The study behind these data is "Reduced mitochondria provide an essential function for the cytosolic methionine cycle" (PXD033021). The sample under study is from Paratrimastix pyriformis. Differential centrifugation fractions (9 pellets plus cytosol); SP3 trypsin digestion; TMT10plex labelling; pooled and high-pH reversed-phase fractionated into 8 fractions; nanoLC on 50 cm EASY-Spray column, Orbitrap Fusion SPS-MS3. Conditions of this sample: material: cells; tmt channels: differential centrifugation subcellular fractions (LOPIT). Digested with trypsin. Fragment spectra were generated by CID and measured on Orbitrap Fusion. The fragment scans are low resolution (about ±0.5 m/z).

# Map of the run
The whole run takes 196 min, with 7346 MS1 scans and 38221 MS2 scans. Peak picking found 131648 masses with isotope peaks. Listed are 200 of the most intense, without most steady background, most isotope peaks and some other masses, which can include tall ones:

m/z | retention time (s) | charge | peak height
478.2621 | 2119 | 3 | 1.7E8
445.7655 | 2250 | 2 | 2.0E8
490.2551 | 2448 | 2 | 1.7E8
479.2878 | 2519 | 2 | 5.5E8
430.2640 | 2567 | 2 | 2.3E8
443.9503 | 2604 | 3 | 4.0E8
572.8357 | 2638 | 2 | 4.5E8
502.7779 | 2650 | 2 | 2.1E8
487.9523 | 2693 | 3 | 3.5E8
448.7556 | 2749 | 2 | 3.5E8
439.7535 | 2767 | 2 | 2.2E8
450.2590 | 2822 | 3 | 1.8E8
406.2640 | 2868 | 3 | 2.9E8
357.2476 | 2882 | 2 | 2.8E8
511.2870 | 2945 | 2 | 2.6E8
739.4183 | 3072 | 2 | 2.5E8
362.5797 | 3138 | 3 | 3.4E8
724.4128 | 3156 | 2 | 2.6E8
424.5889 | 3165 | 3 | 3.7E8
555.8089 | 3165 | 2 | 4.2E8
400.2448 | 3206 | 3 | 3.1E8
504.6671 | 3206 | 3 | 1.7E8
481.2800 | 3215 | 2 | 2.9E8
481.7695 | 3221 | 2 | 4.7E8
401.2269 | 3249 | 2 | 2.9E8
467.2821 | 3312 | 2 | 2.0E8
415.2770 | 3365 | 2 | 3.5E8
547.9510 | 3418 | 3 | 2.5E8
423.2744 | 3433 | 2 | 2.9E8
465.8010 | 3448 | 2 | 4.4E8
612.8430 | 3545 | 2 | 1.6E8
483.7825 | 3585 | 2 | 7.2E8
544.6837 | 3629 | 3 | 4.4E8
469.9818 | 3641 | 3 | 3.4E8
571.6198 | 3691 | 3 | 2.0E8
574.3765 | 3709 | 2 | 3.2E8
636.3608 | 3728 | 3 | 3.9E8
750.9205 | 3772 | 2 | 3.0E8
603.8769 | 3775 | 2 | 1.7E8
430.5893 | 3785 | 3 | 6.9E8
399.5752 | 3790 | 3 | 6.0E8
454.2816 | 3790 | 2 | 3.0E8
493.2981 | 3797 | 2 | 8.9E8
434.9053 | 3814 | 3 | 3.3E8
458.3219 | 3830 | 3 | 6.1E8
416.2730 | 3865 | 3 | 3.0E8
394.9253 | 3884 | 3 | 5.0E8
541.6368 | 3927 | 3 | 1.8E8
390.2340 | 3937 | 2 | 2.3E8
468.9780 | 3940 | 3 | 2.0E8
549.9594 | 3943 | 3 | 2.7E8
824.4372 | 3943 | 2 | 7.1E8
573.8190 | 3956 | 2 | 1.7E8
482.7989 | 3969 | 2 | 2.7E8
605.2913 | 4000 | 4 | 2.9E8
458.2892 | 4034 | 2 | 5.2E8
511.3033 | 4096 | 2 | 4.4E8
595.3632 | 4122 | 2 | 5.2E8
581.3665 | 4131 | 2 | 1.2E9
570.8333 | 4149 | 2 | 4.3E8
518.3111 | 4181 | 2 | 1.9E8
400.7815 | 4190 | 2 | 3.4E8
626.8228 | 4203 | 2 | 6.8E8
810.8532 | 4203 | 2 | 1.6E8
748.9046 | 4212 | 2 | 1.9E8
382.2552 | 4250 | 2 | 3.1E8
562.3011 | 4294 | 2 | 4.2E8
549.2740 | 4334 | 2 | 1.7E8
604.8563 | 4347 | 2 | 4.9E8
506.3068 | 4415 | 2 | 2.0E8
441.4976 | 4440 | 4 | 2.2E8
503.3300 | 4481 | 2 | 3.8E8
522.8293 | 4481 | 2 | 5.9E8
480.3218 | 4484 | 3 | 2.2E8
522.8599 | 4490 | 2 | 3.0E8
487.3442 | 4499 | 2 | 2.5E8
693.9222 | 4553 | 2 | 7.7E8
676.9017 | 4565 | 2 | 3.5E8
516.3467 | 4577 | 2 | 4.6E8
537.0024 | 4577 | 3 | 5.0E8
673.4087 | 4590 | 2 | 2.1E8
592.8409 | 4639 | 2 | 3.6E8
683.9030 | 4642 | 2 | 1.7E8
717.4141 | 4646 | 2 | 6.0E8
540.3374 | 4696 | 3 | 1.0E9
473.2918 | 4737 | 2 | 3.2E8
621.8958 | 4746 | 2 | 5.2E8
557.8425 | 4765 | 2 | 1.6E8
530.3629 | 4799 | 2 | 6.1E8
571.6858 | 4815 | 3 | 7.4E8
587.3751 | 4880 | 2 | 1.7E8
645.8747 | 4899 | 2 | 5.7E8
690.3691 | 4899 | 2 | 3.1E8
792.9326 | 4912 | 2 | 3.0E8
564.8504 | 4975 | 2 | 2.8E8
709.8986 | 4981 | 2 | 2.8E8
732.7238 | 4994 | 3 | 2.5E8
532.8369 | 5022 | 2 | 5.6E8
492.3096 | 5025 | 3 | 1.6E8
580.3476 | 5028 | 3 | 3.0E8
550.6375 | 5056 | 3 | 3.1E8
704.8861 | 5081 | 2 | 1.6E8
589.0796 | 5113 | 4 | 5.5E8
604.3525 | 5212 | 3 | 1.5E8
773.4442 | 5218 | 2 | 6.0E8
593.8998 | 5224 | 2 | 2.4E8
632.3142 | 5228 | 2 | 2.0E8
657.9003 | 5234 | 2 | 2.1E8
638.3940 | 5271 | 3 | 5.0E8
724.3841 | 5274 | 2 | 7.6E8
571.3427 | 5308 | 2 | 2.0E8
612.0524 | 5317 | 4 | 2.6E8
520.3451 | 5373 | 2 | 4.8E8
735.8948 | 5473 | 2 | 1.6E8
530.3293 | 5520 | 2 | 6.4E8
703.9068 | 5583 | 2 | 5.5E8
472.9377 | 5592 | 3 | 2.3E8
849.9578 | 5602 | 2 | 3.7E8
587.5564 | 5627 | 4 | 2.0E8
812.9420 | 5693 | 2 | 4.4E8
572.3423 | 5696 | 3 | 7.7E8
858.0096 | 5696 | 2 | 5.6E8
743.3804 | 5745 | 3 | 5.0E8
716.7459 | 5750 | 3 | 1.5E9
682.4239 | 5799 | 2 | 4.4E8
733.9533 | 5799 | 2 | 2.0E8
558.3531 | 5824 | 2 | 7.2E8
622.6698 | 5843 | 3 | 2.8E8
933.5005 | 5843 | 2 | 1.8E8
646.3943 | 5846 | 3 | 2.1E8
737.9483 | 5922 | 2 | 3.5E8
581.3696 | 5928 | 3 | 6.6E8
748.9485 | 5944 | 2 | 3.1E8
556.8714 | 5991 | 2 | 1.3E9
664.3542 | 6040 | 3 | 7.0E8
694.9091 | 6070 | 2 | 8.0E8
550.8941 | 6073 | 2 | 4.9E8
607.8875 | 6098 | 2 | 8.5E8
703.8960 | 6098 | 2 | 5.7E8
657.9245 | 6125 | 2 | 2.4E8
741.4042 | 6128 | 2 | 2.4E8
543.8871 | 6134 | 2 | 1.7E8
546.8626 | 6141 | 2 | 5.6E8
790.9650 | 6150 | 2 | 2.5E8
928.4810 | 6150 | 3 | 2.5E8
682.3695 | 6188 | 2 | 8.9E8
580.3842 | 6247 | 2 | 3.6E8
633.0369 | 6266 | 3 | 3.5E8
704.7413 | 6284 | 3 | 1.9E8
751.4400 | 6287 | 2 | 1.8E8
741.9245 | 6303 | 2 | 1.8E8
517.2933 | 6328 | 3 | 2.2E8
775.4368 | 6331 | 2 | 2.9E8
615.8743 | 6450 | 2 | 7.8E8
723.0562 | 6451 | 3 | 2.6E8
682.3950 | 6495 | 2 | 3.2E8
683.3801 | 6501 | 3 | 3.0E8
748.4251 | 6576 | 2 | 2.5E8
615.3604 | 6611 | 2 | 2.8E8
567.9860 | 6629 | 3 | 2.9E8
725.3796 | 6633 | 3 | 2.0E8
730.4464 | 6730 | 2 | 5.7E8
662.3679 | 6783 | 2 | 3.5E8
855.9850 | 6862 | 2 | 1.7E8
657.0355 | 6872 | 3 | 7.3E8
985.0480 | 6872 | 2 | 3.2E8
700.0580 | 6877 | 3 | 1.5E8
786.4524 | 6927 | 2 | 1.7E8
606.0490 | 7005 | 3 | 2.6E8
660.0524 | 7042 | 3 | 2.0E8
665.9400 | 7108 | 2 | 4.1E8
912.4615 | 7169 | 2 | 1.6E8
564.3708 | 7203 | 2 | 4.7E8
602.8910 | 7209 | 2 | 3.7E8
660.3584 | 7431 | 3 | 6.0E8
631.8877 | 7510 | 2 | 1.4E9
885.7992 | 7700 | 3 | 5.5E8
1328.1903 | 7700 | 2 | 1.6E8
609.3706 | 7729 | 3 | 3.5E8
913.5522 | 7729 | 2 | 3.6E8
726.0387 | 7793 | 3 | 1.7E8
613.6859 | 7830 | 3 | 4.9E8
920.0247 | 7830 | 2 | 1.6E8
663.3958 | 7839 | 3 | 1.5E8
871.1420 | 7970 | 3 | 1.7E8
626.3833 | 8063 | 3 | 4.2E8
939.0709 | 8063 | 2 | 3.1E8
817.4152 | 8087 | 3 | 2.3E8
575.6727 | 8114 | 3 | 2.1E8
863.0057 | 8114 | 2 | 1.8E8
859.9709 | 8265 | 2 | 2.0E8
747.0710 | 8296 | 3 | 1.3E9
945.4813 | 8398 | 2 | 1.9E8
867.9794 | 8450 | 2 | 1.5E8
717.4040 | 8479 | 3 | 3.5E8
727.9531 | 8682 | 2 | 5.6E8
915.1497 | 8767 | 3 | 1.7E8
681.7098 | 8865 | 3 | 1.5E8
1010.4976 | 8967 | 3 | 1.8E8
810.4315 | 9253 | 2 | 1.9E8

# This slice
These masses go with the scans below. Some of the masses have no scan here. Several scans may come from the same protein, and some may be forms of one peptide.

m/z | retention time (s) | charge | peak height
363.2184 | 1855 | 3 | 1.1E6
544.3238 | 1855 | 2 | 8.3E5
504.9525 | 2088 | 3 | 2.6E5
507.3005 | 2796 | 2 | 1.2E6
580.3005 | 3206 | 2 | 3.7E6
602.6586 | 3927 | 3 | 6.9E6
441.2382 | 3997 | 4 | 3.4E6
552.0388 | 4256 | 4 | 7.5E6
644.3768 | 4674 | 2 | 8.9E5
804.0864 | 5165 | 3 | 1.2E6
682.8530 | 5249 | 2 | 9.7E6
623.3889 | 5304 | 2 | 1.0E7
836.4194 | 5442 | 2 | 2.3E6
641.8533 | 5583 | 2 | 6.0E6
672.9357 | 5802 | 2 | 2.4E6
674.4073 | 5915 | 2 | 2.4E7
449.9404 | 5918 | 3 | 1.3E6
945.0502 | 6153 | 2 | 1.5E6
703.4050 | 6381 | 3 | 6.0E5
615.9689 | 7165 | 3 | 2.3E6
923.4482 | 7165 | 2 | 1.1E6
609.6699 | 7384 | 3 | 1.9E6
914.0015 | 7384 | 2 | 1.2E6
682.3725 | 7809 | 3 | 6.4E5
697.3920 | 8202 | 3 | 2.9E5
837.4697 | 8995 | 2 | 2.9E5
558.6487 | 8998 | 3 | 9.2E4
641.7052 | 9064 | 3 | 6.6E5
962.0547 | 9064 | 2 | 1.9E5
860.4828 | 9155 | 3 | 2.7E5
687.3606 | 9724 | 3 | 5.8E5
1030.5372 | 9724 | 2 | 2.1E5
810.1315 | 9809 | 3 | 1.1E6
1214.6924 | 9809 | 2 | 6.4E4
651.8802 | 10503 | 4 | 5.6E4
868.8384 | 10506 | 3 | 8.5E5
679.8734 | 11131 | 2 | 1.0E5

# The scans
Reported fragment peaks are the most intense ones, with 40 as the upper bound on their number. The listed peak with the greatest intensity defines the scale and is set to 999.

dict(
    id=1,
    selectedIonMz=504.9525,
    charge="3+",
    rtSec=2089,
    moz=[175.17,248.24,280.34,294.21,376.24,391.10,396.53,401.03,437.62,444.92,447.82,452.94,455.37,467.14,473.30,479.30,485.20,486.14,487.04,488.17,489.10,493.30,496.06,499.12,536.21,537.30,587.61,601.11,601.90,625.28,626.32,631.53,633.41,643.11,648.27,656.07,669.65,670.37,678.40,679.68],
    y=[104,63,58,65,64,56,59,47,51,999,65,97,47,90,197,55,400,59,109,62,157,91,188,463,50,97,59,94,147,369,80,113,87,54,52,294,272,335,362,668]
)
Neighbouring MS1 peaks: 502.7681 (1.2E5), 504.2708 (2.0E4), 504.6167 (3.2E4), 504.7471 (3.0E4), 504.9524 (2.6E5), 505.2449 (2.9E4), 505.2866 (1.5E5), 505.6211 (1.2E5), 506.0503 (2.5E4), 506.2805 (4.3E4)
Fragment annotation: 175.17 -> y1 +R, 625.28 -> y5, 587.61 -> b1 +[+229.1629]-K[+229.1629], 444.92 -> b3^2+ +WD, 473.30 -> b4^2+ +G, 537.30 -> b5^2+ +Q, 670.37 -> b7^2+ +QH, 499.12 -> precursor-18^3+, 626.32 -> y5 isotope
Assignment: [+229.1629]-K[+229.1629]WDGQQHR, 99%

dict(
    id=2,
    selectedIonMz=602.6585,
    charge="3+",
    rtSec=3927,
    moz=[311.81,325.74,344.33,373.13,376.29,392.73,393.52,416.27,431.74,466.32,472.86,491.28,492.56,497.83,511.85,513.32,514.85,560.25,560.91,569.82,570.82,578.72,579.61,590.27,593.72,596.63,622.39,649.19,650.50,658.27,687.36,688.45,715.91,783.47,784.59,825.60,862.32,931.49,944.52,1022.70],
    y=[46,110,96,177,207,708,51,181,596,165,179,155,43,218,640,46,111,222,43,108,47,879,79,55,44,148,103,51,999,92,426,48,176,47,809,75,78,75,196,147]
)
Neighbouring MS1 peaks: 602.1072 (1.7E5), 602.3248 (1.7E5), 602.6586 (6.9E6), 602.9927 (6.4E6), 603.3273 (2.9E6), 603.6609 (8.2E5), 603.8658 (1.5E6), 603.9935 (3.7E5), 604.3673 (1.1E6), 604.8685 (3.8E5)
Fragment annotation: 376.29 -> y1 +K[+229.1629], 491.28 -> y2 +D, 590.27 -> y3 +V, 687.36 -> y4 +P, 344.33 -> y4^2+, 784.59 -> y5 +P, 392.73 -> y5^2+, 944.52 -> y6 +C[+57.0215], 472.86 -> y6^2+, 578.72 -> y8^2+ +PD, 416.27 -> b2 +[+229.1629]-SV, 513.32 -> b3 +P, 650.50 -> b4 +H, 325.74 -> b4^2+, 862.32 -> b6 +PD, 431.74 -> b6^2+, 1022.70 -> b7 +C[+57.0215], 511.85 -> b7^2+, 560.25 -> b8^2+ +P, 658.27 -> b10^2+ +PV, 715.91 -> b11^2+ +D, 569.82 -> y8-18^2+, 622.39 -> a4, 596.63 -> precursor-18^3+, 688.45 -> y4 isotope
Assignment: [+229.1629]-SVPHPDC[+57.0215]PPVDK[+229.1629], 99%

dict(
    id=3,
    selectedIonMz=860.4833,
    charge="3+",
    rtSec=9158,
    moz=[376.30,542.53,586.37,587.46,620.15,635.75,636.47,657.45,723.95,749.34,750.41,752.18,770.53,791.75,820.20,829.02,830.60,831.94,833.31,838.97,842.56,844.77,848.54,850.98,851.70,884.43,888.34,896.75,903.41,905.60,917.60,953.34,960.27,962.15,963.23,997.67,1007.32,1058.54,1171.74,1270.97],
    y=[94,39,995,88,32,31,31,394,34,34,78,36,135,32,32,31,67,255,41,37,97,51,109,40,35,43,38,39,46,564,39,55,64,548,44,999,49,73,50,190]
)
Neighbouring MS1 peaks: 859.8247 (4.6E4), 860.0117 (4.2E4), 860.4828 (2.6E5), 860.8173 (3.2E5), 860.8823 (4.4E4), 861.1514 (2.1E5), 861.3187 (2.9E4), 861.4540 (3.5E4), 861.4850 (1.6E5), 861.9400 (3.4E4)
Fragment annotation: 376.30 -> y1 +K[+229.1629], 586.37 -> y3 +PL, 657.45 -> y4 +A, 770.53 -> y5 +L, 917.60 -> y6 +F, 1058.54 -> b7, 1171.74 -> b8 +L, 750.41 -> b11^2+ +VND, 831.94 -> b12^2+ +Y, 905.60 -> b13^2+ +F, 962.15 -> b14^2+ +L, 997.67 -> b15^2+ +A, 587.46 -> y3 isotope
Assignment: [+229.1629]-LAQC[+57.0215]QEVLVNDYFLAPLK[+229.1629], 99%

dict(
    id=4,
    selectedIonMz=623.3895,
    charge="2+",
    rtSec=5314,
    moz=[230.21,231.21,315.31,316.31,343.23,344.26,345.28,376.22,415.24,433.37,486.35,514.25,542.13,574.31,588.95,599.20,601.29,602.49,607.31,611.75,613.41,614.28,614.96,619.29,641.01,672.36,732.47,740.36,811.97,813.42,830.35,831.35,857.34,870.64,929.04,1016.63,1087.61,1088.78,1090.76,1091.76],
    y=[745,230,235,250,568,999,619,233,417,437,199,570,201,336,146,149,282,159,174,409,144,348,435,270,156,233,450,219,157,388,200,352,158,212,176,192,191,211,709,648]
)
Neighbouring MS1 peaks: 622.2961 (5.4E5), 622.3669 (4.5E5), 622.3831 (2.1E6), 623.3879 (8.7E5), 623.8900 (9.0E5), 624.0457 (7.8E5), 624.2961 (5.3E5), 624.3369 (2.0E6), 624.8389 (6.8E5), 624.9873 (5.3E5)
Fragment annotation: 376.22 -> y1 +K[+229.1629], 433.37 -> y2 +G, 619.29 -> y3 +W, 732.47 -> y4 +L, 831.35 -> y5 +V, 415.24 -> b2 +[+229.1629]-GQ, 514.25 -> b3 +V, 813.42 -> b5 +LW, 601.29 -> y3-18, 486.35 -> a3, 614.28 -> precursor-18^2+
Assignment: [+229.1629]-GQVLWGK[+229.1629], 99%

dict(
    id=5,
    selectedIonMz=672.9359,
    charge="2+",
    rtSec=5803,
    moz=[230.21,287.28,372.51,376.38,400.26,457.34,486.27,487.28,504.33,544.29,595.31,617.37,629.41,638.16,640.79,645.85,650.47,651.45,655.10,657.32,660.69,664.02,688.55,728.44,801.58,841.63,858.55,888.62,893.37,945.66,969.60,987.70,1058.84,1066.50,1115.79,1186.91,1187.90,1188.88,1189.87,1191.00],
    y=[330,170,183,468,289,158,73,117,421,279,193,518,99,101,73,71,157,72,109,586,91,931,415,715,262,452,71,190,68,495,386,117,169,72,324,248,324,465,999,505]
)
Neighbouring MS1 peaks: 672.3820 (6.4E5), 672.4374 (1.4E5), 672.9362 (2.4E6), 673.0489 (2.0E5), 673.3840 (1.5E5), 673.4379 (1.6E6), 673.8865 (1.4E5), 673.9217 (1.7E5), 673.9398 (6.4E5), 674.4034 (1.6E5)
Fragment annotation: 376.38 -> y1 +K[+229.1629], 504.33 -> y2 +Q, 617.37 -> y3 +L, 688.55 -> y4 +A, 801.58 -> y5 +L, 888.62 -> y6 +S, 945.66 -> y7 +G, 1058.84 -> y8 +L, 287.28 -> b1 +[+229.1629]-G, 400.26 -> b2 +L, 457.34 -> b3 +G, 544.29 -> b4 +S, 657.32 -> b5 +L, 728.44 -> b6 +A, 841.63 -> b7 +L, 969.60 -> b8 +Q, 486.27 -> y2-18, 487.28 -> y2-17, 372.51 -> a2, 629.41 -> a5, 664.02 -> precursor-18^2+
Assignment: [+229.1629]-GLGSLALQK[+229.1629], 99%

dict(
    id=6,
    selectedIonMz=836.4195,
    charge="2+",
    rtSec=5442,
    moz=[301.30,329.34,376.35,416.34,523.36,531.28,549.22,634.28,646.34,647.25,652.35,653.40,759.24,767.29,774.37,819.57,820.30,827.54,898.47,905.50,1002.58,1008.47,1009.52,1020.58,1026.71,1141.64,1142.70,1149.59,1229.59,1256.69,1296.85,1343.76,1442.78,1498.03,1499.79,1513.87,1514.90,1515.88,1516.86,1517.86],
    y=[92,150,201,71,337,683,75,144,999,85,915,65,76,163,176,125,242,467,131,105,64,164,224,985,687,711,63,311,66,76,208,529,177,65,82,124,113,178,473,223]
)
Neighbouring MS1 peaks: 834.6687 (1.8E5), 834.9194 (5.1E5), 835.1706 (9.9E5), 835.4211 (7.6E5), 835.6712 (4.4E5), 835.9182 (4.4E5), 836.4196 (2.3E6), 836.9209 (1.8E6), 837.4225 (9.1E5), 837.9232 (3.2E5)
Fragment annotation: 376.35 -> y1 +K[+229.1629], 523.36 -> y2 +F, 652.35 -> y3 +E, 767.29 -> y4 +D, 898.47 -> y5 +M, 1026.71 -> y6 +Q, 1141.64 -> y7 +D, 1256.69 -> y8 +D, 1343.76 -> y9 +S, 329.34 -> b1 +[+229.1629]-V, 416.34 -> b2 +S, 531.28 -> b3 +D, 646.34 -> b4 +D, 774.37 -> b5 +Q, 905.50 -> b6 +M, 1020.58 -> b7 +D, 1149.59 -> b8 +E, 1296.85 -> b9 +F, 1008.47 -> y6-18, 1009.52 -> y6-17, 1002.58 -> b7-18, 301.30 -> a1, 827.54 -> precursor-18^2+, 647.25 -> b4 isotope, 653.40 -> y3 isotope, 1142.70 -> y7 isotope
Assignment: [+229.1629]-VSDDQMDEFK[+229.1629], 99%

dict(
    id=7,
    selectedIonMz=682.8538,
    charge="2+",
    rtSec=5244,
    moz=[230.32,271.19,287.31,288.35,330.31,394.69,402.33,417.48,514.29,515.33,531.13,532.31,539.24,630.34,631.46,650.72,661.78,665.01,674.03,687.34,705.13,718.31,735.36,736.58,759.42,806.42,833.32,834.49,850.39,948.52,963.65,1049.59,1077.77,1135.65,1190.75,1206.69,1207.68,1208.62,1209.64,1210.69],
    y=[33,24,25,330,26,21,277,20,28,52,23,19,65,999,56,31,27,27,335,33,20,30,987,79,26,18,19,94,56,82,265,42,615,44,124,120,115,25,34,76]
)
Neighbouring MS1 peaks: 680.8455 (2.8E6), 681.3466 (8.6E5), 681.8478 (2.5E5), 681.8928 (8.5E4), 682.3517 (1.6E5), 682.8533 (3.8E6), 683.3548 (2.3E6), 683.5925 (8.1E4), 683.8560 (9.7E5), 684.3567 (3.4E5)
Fragment annotation: 288.35 -> y2 +IR, 417.48 -> y3 +E, 735.36 -> y6 +GFN, 850.39 -> y7 +D, 963.65 -> y8 +I, 287.31 -> b1 +[+229.1629]-G, 402.33 -> b2 +D, 515.33 -> b3 +I, 630.34 -> b4 +D, 687.34 -> b5 +G, 834.49 -> b6 +F, 948.52 -> b7 +N, 1077.77 -> b8 +E, 1190.75 -> b9 +I, 271.19 -> y2-17, 514.29 -> y4-17, 718.31 -> y6-17, 1049.59 -> a8, 674.03 -> precursor-18^2+, 631.46 -> b4 isotope
Assignment: [+229.1629]-GDIDGFNEIR, 99%

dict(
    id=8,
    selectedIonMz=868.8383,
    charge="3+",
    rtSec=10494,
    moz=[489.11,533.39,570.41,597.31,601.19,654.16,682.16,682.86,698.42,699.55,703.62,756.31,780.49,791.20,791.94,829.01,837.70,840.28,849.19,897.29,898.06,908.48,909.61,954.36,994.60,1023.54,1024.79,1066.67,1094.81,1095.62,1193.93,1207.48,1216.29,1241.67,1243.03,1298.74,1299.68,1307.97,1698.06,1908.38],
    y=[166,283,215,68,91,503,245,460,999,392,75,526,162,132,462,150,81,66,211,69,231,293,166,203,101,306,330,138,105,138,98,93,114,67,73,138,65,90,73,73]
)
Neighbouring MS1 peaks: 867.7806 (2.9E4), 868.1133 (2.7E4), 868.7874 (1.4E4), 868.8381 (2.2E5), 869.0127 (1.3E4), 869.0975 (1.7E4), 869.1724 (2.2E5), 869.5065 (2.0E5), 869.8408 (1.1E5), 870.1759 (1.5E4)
Fragment annotation: 601.19 -> y5, 698.42 -> y6 +P, 908.48 -> y8 +PL, 1023.54 -> y9 +D, 1241.67 -> y11 +FA, 1298.74 -> y12 +G, 570.41 -> b4, 780.49 -> b6 +PI, 994.60 -> b8 +TL, 533.39 -> b9^2+ +A, 1193.93 -> b10 +Q, 597.31 -> b10^2+, 654.16 -> b11^2+ +L, 682.86 -> b12^2+ +G, 756.31 -> b13^2+ +F, 791.94 -> b14^2+ +A, 849.19 -> b15^2+ +D, 954.36 -> b17^2+ +PL, 840.28 -> b15-18^2+, 1094.81 -> y21-17^2+ or y10, 699.55 -> y6 isotope, 909.61 -> y8 isotope, 1299.68 -> y12 isotope
Assignment: [+229.1629]-AVGLPITLAQLGFADPLPPDTIR, 99%

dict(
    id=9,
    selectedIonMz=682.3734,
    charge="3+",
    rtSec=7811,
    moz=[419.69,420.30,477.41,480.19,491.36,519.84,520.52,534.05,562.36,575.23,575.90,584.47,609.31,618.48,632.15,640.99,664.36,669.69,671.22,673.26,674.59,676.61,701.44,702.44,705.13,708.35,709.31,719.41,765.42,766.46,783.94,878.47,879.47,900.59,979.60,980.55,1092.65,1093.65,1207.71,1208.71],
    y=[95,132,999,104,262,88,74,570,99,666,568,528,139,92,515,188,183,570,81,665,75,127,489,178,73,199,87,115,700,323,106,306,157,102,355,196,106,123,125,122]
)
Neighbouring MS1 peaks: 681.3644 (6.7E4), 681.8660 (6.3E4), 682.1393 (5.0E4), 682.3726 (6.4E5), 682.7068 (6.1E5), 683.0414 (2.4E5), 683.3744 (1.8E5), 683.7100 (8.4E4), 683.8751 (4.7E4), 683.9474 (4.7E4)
Fragment annotation: 480.19 -> y4, 609.31 -> y5 +E, 708.35 -> y6 +V, 765.42 -> y7 +G, 878.47 -> y8 +I, 979.60 -> y9 +T, 1092.65 -> y10 +L, 1207.71 -> y11 +D, 673.26 -> y12^2+ +H, 491.36 -> b2 +[+229.1629]-FN, 701.44 -> b4 +PI, 419.69 -> b5^2+ +H, 477.41 -> b6^2+ +D, 534.05 -> b7^2+ +L, 584.47 -> b8^2+ +T, 640.99 -> b9^2+ +I, 669.69 -> b10^2+ +G, 676.61 -> precursor-18^3+, 702.44 -> b4 isotope, 709.31 -> y6 isotope, 766.46 -> y7 isotope, 879.47 -> y8 isotope, 980.55 -> y9 isotope
Assignment: [+229.1629]-FNPIHDLTIGVEFGTR, 99%

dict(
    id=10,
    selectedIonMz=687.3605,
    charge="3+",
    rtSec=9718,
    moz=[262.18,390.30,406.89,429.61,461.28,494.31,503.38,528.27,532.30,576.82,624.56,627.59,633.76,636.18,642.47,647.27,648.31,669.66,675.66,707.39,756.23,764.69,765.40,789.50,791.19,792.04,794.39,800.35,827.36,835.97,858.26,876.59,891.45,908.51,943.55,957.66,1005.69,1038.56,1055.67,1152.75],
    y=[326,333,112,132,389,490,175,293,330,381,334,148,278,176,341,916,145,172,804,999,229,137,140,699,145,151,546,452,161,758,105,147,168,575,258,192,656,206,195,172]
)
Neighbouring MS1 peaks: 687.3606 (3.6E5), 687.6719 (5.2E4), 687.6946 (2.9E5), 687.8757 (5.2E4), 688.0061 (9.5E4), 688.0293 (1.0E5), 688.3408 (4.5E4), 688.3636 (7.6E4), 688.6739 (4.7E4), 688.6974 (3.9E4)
Fragment annotation: 262.18 -> y2 +SR, 390.30 -> y3 +Q, 461.28 -> y4 +A, 532.30 -> y5 +A, 647.27 -> y6 +D, 794.39 -> y7 +F, 908.51 -> y8 +N, 528.27 -> y9^2+ +F, 636.18 -> y11^2+ +SE, 642.47 -> b4, 789.50 -> b5 +F, 876.59 -> b6 +S, 1005.69 -> b7 +E, 503.38 -> b7^2+, 1152.75 -> b8 +F, 576.82 -> b8^2+, 633.76 -> b9^2+ +N, 707.39 -> b10^2+ +F, 765.40 -> b11^2+ +D, 800.35 -> b12^2+ +A, 835.97 -> b13^2+ +A, 943.55 -> b15^2+ +QS, 648.31 -> y6 isotope
Assignment: [+229.1629]-VLSLFSEFNFDAAQSR, 99%

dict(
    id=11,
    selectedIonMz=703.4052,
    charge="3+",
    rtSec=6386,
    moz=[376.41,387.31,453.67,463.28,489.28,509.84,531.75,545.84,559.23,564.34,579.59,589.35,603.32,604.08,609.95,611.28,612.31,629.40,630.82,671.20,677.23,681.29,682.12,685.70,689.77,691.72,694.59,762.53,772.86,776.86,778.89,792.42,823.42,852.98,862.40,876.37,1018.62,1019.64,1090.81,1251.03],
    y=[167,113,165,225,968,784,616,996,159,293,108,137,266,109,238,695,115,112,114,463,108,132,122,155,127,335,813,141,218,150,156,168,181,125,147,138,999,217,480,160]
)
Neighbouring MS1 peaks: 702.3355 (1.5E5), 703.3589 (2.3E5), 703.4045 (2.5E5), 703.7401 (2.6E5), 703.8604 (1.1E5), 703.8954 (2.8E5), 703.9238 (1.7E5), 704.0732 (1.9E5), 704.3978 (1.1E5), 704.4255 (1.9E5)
Fragment annotation: 376.41 -> y1 +K[+229.1629], 463.28 -> y2 +S, 564.34 -> y3 +T, 677.23 -> y4 +L, 792.42 -> y5 +D, 1018.62 -> y7 +PE, 509.84 -> y7^2+, 589.35 -> y14^3+, 453.67 -> b6^2+, 489.28 -> b7^2+ +A, 1090.81 -> b8 +I, 545.84 -> b8^2+, 772.86 -> b12^2+, 823.42 -> b13^2+ +T, 1019.64 -> y7 isotope
Assignment: [+229.1629]-LLHPTDAIPEDLTSK[+229.1629], 99%

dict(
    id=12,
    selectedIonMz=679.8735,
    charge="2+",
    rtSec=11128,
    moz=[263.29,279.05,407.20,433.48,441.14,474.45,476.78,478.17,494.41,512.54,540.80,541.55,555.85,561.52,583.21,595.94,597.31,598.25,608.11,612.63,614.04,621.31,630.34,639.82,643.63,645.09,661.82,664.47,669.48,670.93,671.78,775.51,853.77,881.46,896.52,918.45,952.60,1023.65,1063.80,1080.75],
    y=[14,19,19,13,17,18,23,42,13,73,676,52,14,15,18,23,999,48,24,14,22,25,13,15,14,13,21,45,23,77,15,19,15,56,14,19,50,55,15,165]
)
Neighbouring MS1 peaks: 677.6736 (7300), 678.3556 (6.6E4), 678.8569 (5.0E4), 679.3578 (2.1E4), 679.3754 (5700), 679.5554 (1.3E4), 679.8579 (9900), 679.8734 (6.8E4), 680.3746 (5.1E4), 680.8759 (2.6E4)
Fragment annotation: 478.17 -> y5, 621.31 -> b3 +[+229.1629]-IMF, 881.46 -> b5 +PY, 952.60 -> b6 +A, 1023.65 -> b7 +A, 1080.75 -> b8 +G, 670.93 -> precursor-18^2+
Assignment: [+229.1629]-IMFPYAAGLF, 90%

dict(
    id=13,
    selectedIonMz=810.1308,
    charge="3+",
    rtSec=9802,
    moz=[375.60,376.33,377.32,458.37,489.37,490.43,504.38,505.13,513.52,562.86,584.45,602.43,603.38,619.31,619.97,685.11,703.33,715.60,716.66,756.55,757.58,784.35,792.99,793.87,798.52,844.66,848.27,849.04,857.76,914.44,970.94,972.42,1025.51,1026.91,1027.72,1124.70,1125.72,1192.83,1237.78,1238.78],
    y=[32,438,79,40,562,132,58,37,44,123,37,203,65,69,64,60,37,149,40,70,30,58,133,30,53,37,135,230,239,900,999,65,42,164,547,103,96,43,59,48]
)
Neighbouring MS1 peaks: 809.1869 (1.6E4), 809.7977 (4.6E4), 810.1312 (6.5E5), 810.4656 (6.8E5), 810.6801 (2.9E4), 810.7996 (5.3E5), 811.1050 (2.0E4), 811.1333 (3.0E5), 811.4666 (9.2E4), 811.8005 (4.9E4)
Fragment annotation: 376.33 -> y1 +K[+229.1629], 489.37 -> y2 +I, 602.43 -> y3 +L, 715.60 -> y4 +I, 844.66 -> y5 +E, 458.37 -> b2 +[+229.1629]-DL, 756.55 -> b5 +PSN, 1025.51 -> b8 +PTA, 1124.70 -> b9 +V, 562.86 -> b9^2+, 1237.78 -> b10 +I, 685.11 -> b11^2+ +M, 792.99 -> b13^2+ +DT, 857.76 -> b14^2+ +E, 914.44 -> b15^2+ +I, 970.94 -> b16^2+ +L, 1026.91 -> b17^2+ +I, 584.45 -> y3-18, 377.32 -> y1 isotope, 490.43 -> y2 isotope, 603.38 -> y3 isotope, 716.66 -> y4 isotope, 757.58 -> b5 isotope, 1238.78 -> b10 isotope
Assignment: [+229.1629]-DLPSNPTAVIMDTEILIK[+229.1629], 99%

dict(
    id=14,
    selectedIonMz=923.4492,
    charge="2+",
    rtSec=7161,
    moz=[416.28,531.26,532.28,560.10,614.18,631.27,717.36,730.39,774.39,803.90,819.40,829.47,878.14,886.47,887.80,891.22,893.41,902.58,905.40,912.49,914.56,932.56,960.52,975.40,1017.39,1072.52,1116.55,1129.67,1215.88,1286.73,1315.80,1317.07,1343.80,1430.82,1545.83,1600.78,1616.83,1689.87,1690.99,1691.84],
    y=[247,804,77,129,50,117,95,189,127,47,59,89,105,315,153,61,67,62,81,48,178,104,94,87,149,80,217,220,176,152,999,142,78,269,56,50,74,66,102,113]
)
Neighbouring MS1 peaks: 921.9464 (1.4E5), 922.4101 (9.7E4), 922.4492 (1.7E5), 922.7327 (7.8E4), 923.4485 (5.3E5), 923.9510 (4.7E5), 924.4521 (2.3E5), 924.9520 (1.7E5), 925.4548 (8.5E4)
Fragment annotation: 560.10 -> y5, 631.27 -> y6 +A, 730.39 -> y7 +V, 829.47 -> y8 +V, 886.47 -> y9 +G, 1072.52 -> y10 +W, 1129.67 -> y11 +G, 1315.80 -> y12 +W, 1430.82 -> y13 +D, 1545.83 -> y14 +D, 416.28 -> b2 +[+229.1629]-AD, 531.26 -> b3 +D, 717.36 -> b4 +W, 774.39 -> b5 +G, 960.52 -> b6 +W, 1017.39 -> b7 +G, 1116.55 -> b8 +V, 1286.73 -> b10 +VA, 1343.80 -> b11 +G, 614.18 -> y6-17, 932.56 -> a6, 914.56 -> precursor-18^2+, 532.28 -> b3 isotope
Assignment: [+229.1629]-ADDWGWGVVAGPAC[+57.0215]R, 99%

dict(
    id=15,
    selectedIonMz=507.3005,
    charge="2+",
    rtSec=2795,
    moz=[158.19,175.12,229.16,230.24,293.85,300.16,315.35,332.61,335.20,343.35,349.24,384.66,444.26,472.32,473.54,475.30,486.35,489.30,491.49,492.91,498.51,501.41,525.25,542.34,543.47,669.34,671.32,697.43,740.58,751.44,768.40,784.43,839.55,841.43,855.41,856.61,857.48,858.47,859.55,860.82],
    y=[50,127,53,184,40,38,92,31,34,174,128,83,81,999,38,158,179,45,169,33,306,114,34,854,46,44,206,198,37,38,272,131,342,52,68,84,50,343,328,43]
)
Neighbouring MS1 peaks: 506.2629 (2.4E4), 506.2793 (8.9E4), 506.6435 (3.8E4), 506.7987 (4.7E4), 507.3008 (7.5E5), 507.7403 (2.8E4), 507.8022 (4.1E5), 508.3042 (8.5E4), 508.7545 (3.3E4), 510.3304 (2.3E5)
Fragment annotation: 175.12 -> y1 +R, 542.34 -> y5, 671.32 -> y6 +E, 343.35 -> b1 +[+229.1629]-L, 472.32 -> b2 +E, 697.43 -> b4 +PQ, 768.40 -> b5 +A, 839.55 -> b6 +A, 158.19 -> y1-17, 229.16 -> y2-17, 300.16 -> y3-17, 525.25 -> y5-17, 751.44 -> b5-17, 315.35 -> a1, 444.26 -> a2, 669.34 -> a4, 498.51 -> precursor-18^2+, 543.47 -> y5 isotope
Assignment: [+229.1629]-LEPQAAR, 90%

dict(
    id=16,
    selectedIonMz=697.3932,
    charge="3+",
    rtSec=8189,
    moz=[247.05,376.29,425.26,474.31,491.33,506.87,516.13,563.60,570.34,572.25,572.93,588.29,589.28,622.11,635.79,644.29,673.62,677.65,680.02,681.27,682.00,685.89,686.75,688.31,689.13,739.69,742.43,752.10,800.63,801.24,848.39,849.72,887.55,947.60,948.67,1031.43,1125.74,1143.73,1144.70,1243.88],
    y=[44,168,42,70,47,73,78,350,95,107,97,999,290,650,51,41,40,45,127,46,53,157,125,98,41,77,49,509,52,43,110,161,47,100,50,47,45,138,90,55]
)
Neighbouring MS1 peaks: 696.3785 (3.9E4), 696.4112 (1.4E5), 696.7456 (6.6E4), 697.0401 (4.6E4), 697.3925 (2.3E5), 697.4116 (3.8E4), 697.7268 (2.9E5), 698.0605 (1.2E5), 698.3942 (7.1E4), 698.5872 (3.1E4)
Fragment annotation: 376.29 -> y1 +K[+229.1629], 491.33 -> y2 +D, 588.29 -> y3 +P, 848.39 -> y5 +M[+15.9949]L, 947.60 -> y6 +V, 516.13 -> b7^2+, 1143.73 -> b8 +I, 572.25 -> b8^2+, 622.11 -> b9^2+ +V, 752.10 -> b11^2+ +M[+15.9949]L, 570.34 -> y3-18, 506.87 -> b7-18^2+, 1125.74 -> b8-18, 563.60 -> b8-18^2+, 589.28 -> y3 isotope, 948.67 -> y6 isotope, 1144.70 -> b8 isotope
Assignment: [+229.1629]-GVVWEETIVM[+15.9949]LPDK[+229.1629], 90%

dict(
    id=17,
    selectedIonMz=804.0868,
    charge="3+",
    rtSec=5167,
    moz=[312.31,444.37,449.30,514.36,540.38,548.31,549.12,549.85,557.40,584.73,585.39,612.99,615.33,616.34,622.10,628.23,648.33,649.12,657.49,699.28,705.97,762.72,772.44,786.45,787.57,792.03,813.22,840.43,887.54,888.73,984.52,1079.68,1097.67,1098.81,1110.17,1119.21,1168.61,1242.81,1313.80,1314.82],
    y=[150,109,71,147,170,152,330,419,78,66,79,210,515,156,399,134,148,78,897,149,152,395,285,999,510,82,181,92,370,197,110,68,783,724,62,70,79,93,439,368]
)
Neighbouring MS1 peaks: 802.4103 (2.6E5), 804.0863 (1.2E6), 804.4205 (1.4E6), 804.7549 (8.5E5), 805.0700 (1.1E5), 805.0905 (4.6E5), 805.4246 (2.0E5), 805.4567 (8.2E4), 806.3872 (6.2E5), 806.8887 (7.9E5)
Fragment annotation: 786.45 -> y8, 887.54 -> y9 +T, 444.37 -> y9^2+, 1097.67 -> y11 +PL, 549.12 -> y11^2+, 1168.61 -> y12 +A, 584.73 -> y12^2+, 514.36 -> b4, 615.33 -> b5 +T, 840.43 -> b7 +PQ, 449.30 -> b8^2+ +G, 557.40 -> b10^2+ +SE, 1242.81 -> b11 +E, 622.10 -> b11^2+, 1313.80 -> b12 +A, 657.49 -> b12^2+, 705.97 -> b13^2+ +P, 762.72 -> b14^2+ +L, 813.22 -> b15^2+ +T, 1079.68 -> y11-18, 540.38 -> y11-18^2+, 612.99 -> b11-18^2+, 648.33 -> b12-18^2+, 984.52 -> b9 or y20^2+, 616.34 -> b5 isotope, 787.57 -> y8 isotope, 888.73 -> y9 isotope, 1314.82 -> b12 isotope
Assignment: [+229.1629]-AAAATPQGSEEAPLTPGDGATLR, 90%

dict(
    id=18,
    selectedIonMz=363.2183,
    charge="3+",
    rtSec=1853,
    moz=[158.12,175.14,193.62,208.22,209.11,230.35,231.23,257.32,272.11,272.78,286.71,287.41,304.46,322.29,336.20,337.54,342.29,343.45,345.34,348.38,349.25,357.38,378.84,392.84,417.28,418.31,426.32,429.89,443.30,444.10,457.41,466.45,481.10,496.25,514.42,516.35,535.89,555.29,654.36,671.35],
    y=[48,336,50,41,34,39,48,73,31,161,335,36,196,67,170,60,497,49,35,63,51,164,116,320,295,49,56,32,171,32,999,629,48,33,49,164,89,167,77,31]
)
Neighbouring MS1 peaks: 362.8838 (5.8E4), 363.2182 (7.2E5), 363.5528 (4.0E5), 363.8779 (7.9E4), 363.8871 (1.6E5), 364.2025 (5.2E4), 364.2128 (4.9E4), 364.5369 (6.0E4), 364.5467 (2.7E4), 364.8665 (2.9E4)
Fragment annotation: 175.14 -> y1 +R, 417.28 -> y3 +IE, 516.35 -> y4 +V, 193.62 -> b1^2+ +[+229.1629]-R, 443.30 -> b2 +G, 286.71 -> b3^2+ +E, 671.35 -> b4 +V, 336.20 -> b4^2+, 392.84 -> b5^2+ +I, 457.41 -> b6^2+ +E, 158.12 -> y1-17, 426.32 -> b2-17, 555.29 -> b3-17, 654.36 -> b4-17, 357.38 -> precursor-18^3+, 418.31 -> y3 isotope
Assignment: [+229.1629]-RGEVIER, 95%

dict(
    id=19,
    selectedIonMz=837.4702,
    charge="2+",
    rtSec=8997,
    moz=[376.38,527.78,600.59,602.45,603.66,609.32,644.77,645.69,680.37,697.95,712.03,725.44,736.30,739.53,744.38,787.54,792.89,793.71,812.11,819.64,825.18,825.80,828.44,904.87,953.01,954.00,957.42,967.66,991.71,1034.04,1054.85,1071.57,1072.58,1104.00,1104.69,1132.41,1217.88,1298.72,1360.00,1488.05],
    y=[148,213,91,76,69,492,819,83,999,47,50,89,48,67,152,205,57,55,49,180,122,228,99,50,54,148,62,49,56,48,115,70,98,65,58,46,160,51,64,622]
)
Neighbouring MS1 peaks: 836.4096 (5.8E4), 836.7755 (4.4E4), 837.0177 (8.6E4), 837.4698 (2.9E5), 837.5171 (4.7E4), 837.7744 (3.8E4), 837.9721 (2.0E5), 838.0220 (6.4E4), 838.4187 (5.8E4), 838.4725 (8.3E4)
Fragment annotation: 991.71 -> y9, 1104.69 -> y10 +L, 1054.85 -> b7, 1217.88 -> b8 +Y, 1360.00 -> b10 +AA, 1488.05 -> b11 +Q, 602.45 -> y6-18, 828.44 -> precursor-18^2+
Assignment: [+229.1629]-IVQLEELYAAQPA, 99%

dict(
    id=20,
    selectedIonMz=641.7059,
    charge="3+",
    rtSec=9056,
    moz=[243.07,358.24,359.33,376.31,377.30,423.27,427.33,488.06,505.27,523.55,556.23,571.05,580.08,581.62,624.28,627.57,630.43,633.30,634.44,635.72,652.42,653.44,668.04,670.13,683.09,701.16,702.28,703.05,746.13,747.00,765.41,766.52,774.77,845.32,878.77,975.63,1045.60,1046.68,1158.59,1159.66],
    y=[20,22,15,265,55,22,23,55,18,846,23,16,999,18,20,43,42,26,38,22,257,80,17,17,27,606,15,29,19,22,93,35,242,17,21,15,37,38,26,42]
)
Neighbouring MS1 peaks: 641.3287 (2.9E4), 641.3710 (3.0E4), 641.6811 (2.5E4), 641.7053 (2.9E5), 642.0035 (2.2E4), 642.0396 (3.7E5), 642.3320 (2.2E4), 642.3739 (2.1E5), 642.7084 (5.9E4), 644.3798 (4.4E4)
Fragment annotation: 376.31 -> y1 +K[+229.1629], 652.42 -> y3 +EF, 765.41 -> y4 +L, 878.77 -> y5 +L, 358.24 -> b1 +[+229.1629]-Q, 423.27 -> b6^2+, 488.06 -> b7^2+ +E, 1045.60 -> b8 +A, 1158.59 -> b9 +L, 580.08 -> b9^2+, 701.16 -> b11^2+ +LE, 634.44 -> y3-18, 1159.66 -> y8-18, 427.33 -> b2-18, 627.57 -> b10-18^2+, 523.55 -> b8^2+ or y2, 774.77 -> b12^2+ or y12-18^2+, 377.30 -> y1 isotope, 653.44 -> y3 isotope, 766.52 -> y4 isotope
Assignment: [+229.1629]-QSGPFVEALLEFK[+229.1629], 99%

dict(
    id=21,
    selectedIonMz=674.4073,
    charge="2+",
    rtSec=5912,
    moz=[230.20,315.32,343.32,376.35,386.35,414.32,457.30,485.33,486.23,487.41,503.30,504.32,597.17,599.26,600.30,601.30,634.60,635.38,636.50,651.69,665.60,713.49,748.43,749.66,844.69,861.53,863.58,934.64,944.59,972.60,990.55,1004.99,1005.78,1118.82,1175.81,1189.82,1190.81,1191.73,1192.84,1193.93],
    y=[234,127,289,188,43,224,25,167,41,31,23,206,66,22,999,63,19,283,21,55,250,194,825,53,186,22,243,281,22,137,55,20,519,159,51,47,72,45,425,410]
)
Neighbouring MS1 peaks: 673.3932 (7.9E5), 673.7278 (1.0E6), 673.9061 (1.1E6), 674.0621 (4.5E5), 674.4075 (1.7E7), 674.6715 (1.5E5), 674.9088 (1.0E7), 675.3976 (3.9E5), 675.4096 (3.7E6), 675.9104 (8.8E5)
Fragment annotation: 376.35 -> y1 +K[+229.1629], 504.32 -> y2 +Q, 635.38 -> y3 +M, 748.43 -> y4 +I, 863.58 -> y5 +D, 934.64 -> y6 +A, 1005.78 -> y7 +A, 503.30 -> y7^2+, 343.32 -> b1 +[+229.1629]-L, 414.32 -> b2 +A, 485.33 -> b3 +A, 600.30 -> b4 +D, 713.49 -> b5 +I, 844.69 -> b6 +M, 972.60 -> b7 +Q, 315.32 -> a1, 386.35 -> a2, 457.30 -> a3, 944.59 -> a7, 665.60 -> precursor-18^2+, 486.23 -> b3 isotope, 601.30 -> b4 isotope, 636.50 -> y3 isotope
Assignment: [+229.1629]-LAADIMQK[+229.1629], 99%

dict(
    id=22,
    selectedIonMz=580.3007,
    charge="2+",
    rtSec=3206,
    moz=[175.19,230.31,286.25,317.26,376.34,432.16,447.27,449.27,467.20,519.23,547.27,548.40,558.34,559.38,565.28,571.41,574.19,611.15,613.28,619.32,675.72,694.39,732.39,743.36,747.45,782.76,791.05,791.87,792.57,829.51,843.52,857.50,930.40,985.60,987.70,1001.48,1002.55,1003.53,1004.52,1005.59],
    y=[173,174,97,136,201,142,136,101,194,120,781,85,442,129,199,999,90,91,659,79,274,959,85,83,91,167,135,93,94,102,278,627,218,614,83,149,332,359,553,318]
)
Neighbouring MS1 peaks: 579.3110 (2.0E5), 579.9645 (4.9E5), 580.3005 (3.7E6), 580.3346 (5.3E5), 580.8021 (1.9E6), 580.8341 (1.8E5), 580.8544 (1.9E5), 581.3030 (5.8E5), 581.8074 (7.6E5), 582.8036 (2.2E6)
Fragment annotation: 175.19 -> y1 +R, 613.28 -> y4 +FYQ, 843.52 -> y6 +TE, 317.26 -> b1 +[+229.1629]-S, 547.27 -> b3 +TE, 694.39 -> b4 +F, 857.50 -> b5 +Y, 985.60 -> b6 +Q, 286.25 -> y2-17, 449.27 -> y3-17, 519.23 -> a3, 829.51 -> a5, 571.41 -> precursor-18^2+, 548.40 -> b3 isotope
Assignment: [+229.1629]-STEFYQR, 99%

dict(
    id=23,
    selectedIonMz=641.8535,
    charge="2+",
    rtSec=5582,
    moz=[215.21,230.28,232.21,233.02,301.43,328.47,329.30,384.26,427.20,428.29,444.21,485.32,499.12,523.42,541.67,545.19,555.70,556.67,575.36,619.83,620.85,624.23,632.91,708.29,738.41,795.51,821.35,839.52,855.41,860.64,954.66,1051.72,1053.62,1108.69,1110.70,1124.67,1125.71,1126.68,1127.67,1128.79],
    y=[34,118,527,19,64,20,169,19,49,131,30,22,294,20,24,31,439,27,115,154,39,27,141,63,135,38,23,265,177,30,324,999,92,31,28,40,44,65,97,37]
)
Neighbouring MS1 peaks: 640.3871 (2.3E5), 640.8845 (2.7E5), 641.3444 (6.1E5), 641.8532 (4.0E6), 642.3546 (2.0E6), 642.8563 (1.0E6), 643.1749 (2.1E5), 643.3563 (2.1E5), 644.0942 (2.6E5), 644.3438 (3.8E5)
Fragment annotation: 232.21 -> y2 +GR, 444.21 -> y4 +PD, 545.19 -> y5 +T, 708.29 -> y6 +Y, 855.41 -> y7 +F, 954.66 -> y8 +V, 329.30 -> b1 +[+229.1629]-V, 428.29 -> b2 +V, 575.36 -> b3 +F, 738.41 -> b4 +Y, 839.52 -> b5 +T, 1051.72 -> b7 +PD, 1108.69 -> b8 +G, 215.21 -> y2-17, 427.20 -> y4-17, 821.35 -> b5-18, 632.91 -> precursor-18^2+
Assignment: [+229.1629]-VVFYTPDGR, 99%

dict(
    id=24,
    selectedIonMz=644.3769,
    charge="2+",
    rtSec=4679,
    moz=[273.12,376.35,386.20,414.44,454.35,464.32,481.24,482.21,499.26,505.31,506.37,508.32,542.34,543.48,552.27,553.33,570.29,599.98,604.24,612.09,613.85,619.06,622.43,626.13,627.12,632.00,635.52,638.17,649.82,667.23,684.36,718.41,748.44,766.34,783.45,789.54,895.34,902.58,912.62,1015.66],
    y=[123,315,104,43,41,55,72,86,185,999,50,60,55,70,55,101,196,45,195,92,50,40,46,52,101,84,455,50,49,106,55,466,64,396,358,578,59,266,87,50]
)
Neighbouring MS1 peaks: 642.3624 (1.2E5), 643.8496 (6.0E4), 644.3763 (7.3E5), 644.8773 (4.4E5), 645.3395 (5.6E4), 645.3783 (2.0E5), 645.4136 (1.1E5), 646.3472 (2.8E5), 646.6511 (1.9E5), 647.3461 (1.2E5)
Fragment annotation: 376.35 -> y1 +K[+229.1629], 505.31 -> y2 +E, 604.24 -> y3 +V, 718.41 -> y4 +N, 789.54 -> y5 +A, 902.58 -> y6 +L, 1015.66 -> y7 +L, 508.32 -> y7^2+, 273.12 -> b3 +SNA, 386.20 -> b4 +L, 499.26 -> b5 +L, 570.29 -> b6 +A, 684.36 -> b7 +N, 783.45 -> b8 +V, 912.62 -> b9 +E, 481.24 -> b5-18, 482.21 -> b5-17, 552.27 -> b6-18, 553.33 -> b6-17, 542.34 -> a6, 635.52 -> precursor-18^2+, 506.37 -> y2 isotope
Assignment: SNALLANVEK[+229.1629], 99%

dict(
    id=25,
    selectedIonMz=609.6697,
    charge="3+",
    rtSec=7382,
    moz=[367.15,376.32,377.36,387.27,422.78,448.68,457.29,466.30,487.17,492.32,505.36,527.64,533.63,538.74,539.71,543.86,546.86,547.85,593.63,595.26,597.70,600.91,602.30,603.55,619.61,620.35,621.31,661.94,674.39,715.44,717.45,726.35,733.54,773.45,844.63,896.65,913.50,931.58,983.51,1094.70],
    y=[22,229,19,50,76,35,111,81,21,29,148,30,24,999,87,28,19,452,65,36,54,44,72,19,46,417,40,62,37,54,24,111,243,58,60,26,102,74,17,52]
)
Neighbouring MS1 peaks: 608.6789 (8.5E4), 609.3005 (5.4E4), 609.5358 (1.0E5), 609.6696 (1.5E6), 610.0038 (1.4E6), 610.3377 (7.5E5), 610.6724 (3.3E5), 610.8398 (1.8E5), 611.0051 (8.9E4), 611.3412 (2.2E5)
Fragment annotation: 376.32 -> y1 +K[+229.1629], 505.36 -> y2 +E, 620.35 -> y3 +D, 733.54 -> y4 +L, 896.65 -> y5 +Y, 983.51 -> y6 +S, 492.32 -> y6^2+, 674.39 -> b4, 773.45 -> b5 +V, 844.63 -> b6 +A, 422.78 -> b6^2+, 931.58 -> b7 +S, 466.30 -> b7^2+, 1094.70 -> b8 +Y, 547.85 -> b8^2+, 661.94 -> b10^2+ +LD, 726.35 -> b11^2+ +E, 602.30 -> y3-18, 913.50 -> b7-18, 457.29 -> b7-18^2+, 538.74 -> b8-18^2+, 717.45 -> b11-18^2+, 377.36 -> y1 isotope, 621.31 -> y3 isotope
Assignment: [+229.1629]-APEFVASYLDEK[+229.1629], 99%

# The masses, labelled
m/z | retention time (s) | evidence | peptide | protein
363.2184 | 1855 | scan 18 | [+229.1629]-RGEVIER | Eukaryotic translation initiation factor 3 subunit E (A0ABQ8UM88)
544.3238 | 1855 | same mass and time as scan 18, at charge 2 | [+229.1629]-RGEVIER | Eukaryotic translation initiation factor 3 subunit E (A0ABQ8UM88)
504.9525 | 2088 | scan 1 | [+229.1629]-K[+229.1629]WDGQQHR | ATP-dependent RNA helicase DOB1 (A0ABQ8UNS2)
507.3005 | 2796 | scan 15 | [+229.1629]-LEPQAAR | ATP-dependent RNA helicase DOB1 (A0ABQ8UNS2)
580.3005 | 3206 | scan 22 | [+229.1629]-STEFYQR | Eukaryotic translation initiation factor 3 subunit E (A0ABQ8UM88)
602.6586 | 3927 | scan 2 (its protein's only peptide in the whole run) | [+229.1629]-SVPHPDC[+57.0215]PPVDK[+229.1629] | START domain-containing protein (A0ABQ8UKN4) (rests on one peptide)
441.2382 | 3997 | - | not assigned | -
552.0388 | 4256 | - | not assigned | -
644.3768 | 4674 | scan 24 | SNALLANVEK[+229.1629] | Eukaryotic translation initiation factor 3 subunit E (A0ABQ8UM88)
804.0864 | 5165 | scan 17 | [+229.1629]-AAAATPQGSEEAPLTPGDGATLR | ATP-dependent RNA helicase DOB1 (A0ABQ8UNS2)
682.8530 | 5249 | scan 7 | [+229.1629]-GDIDGFNEIR | Integral membrane protein (A0ABQ8UE34)
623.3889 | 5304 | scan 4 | [+229.1629]-GQVLWGK[+229.1629] | Eukaryotic translation initiation factor 3 subunit E (A0ABQ8UM88)
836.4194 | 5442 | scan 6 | [+229.1629]-VSDDQMDEFK[+229.1629] | Eukaryotic translation initiation factor 3 subunit E (A0ABQ8UM88)
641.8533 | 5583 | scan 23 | [+229.1629]-VVFYTPDGR | Glycerol dehydrogenase (A0ABQ8UFL2)
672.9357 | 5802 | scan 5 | [+229.1629]-GLGSLALQK[+229.1629] | Eukaryotic translation initiation factor 3 subunit E (A0ABQ8UM88)
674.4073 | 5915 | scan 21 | [+229.1629]-LAADIMQK[+229.1629] | Eukaryotic translation initiation factor 3 subunit E (A0ABQ8UM88)
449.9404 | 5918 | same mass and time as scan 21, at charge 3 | [+229.1629]-LAADIMQK[+229.1629] | Eukaryotic translation initiation factor 3 subunit E (A0ABQ8UM88)
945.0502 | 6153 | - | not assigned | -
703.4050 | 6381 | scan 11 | [+229.1629]-LLHPTDAIPEDLTSK[+229.1629] | Eukaryotic translation initiation factor 3 subunit E (A0ABQ8UM88)
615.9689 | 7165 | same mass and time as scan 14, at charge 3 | [+229.1629]-ADDWGWGVVAGPAC[+57.0215]R | ATP-dependent RNA helicase DOB1 (A0ABQ8UNS2)
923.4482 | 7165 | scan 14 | [+229.1629]-ADDWGWGVVAGPAC[+57.0215]R | ATP-dependent RNA helicase DOB1 (A0ABQ8UNS2)
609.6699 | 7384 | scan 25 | [+229.1629]-APEFVASYLDEK[+229.1629] | Eukaryotic translation initiation factor 3 subunit E (A0ABQ8UM88)
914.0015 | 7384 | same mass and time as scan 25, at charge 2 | [+229.1629]-APEFVASYLDEK[+229.1629] | Eukaryotic translation initiation factor 3 subunit E (A0ABQ8UM88)
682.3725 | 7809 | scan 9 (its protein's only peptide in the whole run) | [+229.1629]-FNPIHDLTIGVEFGTR | Ras-related protein Rab-2B (A0ABQ8UGR3) (rests on one peptide)
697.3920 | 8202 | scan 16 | [+229.1629]-GVVWEETIVM[+15.9949]LPDK[+229.1629] | ATP-dependent RNA helicase DOB1 (A0ABQ8UNS2)
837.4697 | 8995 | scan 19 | [+229.1629]-IVQLEELYAAQPA | ATP-dependent RNA helicase DOB1 (A0ABQ8UNS2)
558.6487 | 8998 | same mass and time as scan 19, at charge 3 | [+229.1629]-IVQLEELYAAQPA | ATP-dependent RNA helicase DOB1 (A0ABQ8UNS2)
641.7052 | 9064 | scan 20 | [+229.1629]-QSGPFVEALLEFK[+229.1629] | Eukaryotic translation initiation factor 3 subunit E (A0ABQ8UM88)
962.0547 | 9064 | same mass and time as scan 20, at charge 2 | [+229.1629]-QSGPFVEALLEFK[+229.1629] | Eukaryotic translation initiation factor 3 subunit E (A0ABQ8UM88)
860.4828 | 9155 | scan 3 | [+229.1629]-LAQC[+57.0215]QEVLVNDYFLAPLK[+229.1629] | Eukaryotic translation initiation factor 3 subunit E (A0ABQ8UM88)
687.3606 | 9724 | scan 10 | [+229.1629]-VLSLFSEFNFDAAQSR | Eukaryotic translation initiation factor 3 subunit E (A0ABQ8UM88)
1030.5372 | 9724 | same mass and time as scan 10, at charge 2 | [+229.1629]-VLSLFSEFNFDAAQSR | Eukaryotic translation initiation factor 3 subunit E (A0ABQ8UM88)
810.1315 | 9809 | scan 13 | [+229.1629]-DLPSNPTAVIMDTEILIK[+229.1629] | Glycerol dehydrogenase (A0ABQ8UFL2)
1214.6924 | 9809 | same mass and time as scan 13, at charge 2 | [+229.1629]-DLPSNPTAVIMDTEILIK[+229.1629] | Glycerol dehydrogenase (A0ABQ8UFL2)
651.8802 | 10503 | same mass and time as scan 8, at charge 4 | [+229.1629]-AVGLPITLAQLGFADPLPPDTIR | Glycerol dehydrogenase (A0ABQ8UFL2)
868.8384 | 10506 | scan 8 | [+229.1629]-AVGLPITLAQLGFADPLPPDTIR | Glycerol dehydrogenase (A0ABQ8UFL2)
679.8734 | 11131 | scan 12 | [+229.1629]-IMFPYAAGLF | Integral membrane protein (A0ABQ8UE34)

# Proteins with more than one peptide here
- Scans 1, 14, 15, 16, 17 and 19: 6 peptides of ATP-dependent RNA helicase DOB1 (PAPYR_3085, A0ABQ8UNS2). These scans cover residues 218-231, 462-469, 540-546, 663-677, 730-752 and 946-958 of its 1206 residues.
- Scans 3, 4, 5, 6, 10, 11, 18, 20, 21, 22, 24 and 25: 12 peptides of Eukaryotic translation initiation factor 3 subunit E (PAPYR_4895, A0ABQ8UM88). These scans cover residues 60-74, 196-210, 327-360, 445-454, 665-671, 704-710, 828-840, 879-890, 974-983 and 1101-1109 of its 1235 residues.
- Scans 7 and 12: 2 peptides of Integral membrane protein (PAPYR_7005, A0ABQ8UE34). These scans cover residues 200-209 and 370-379 of its 438 residues.
- Scans 8, 13 and 23: 3 peptides of Glycerol dehydrogenase (PAPYR_6299, A0ABQ8UFL2). These scans cover residues 135-143, 149-166 and 309-331 of its 374 residues.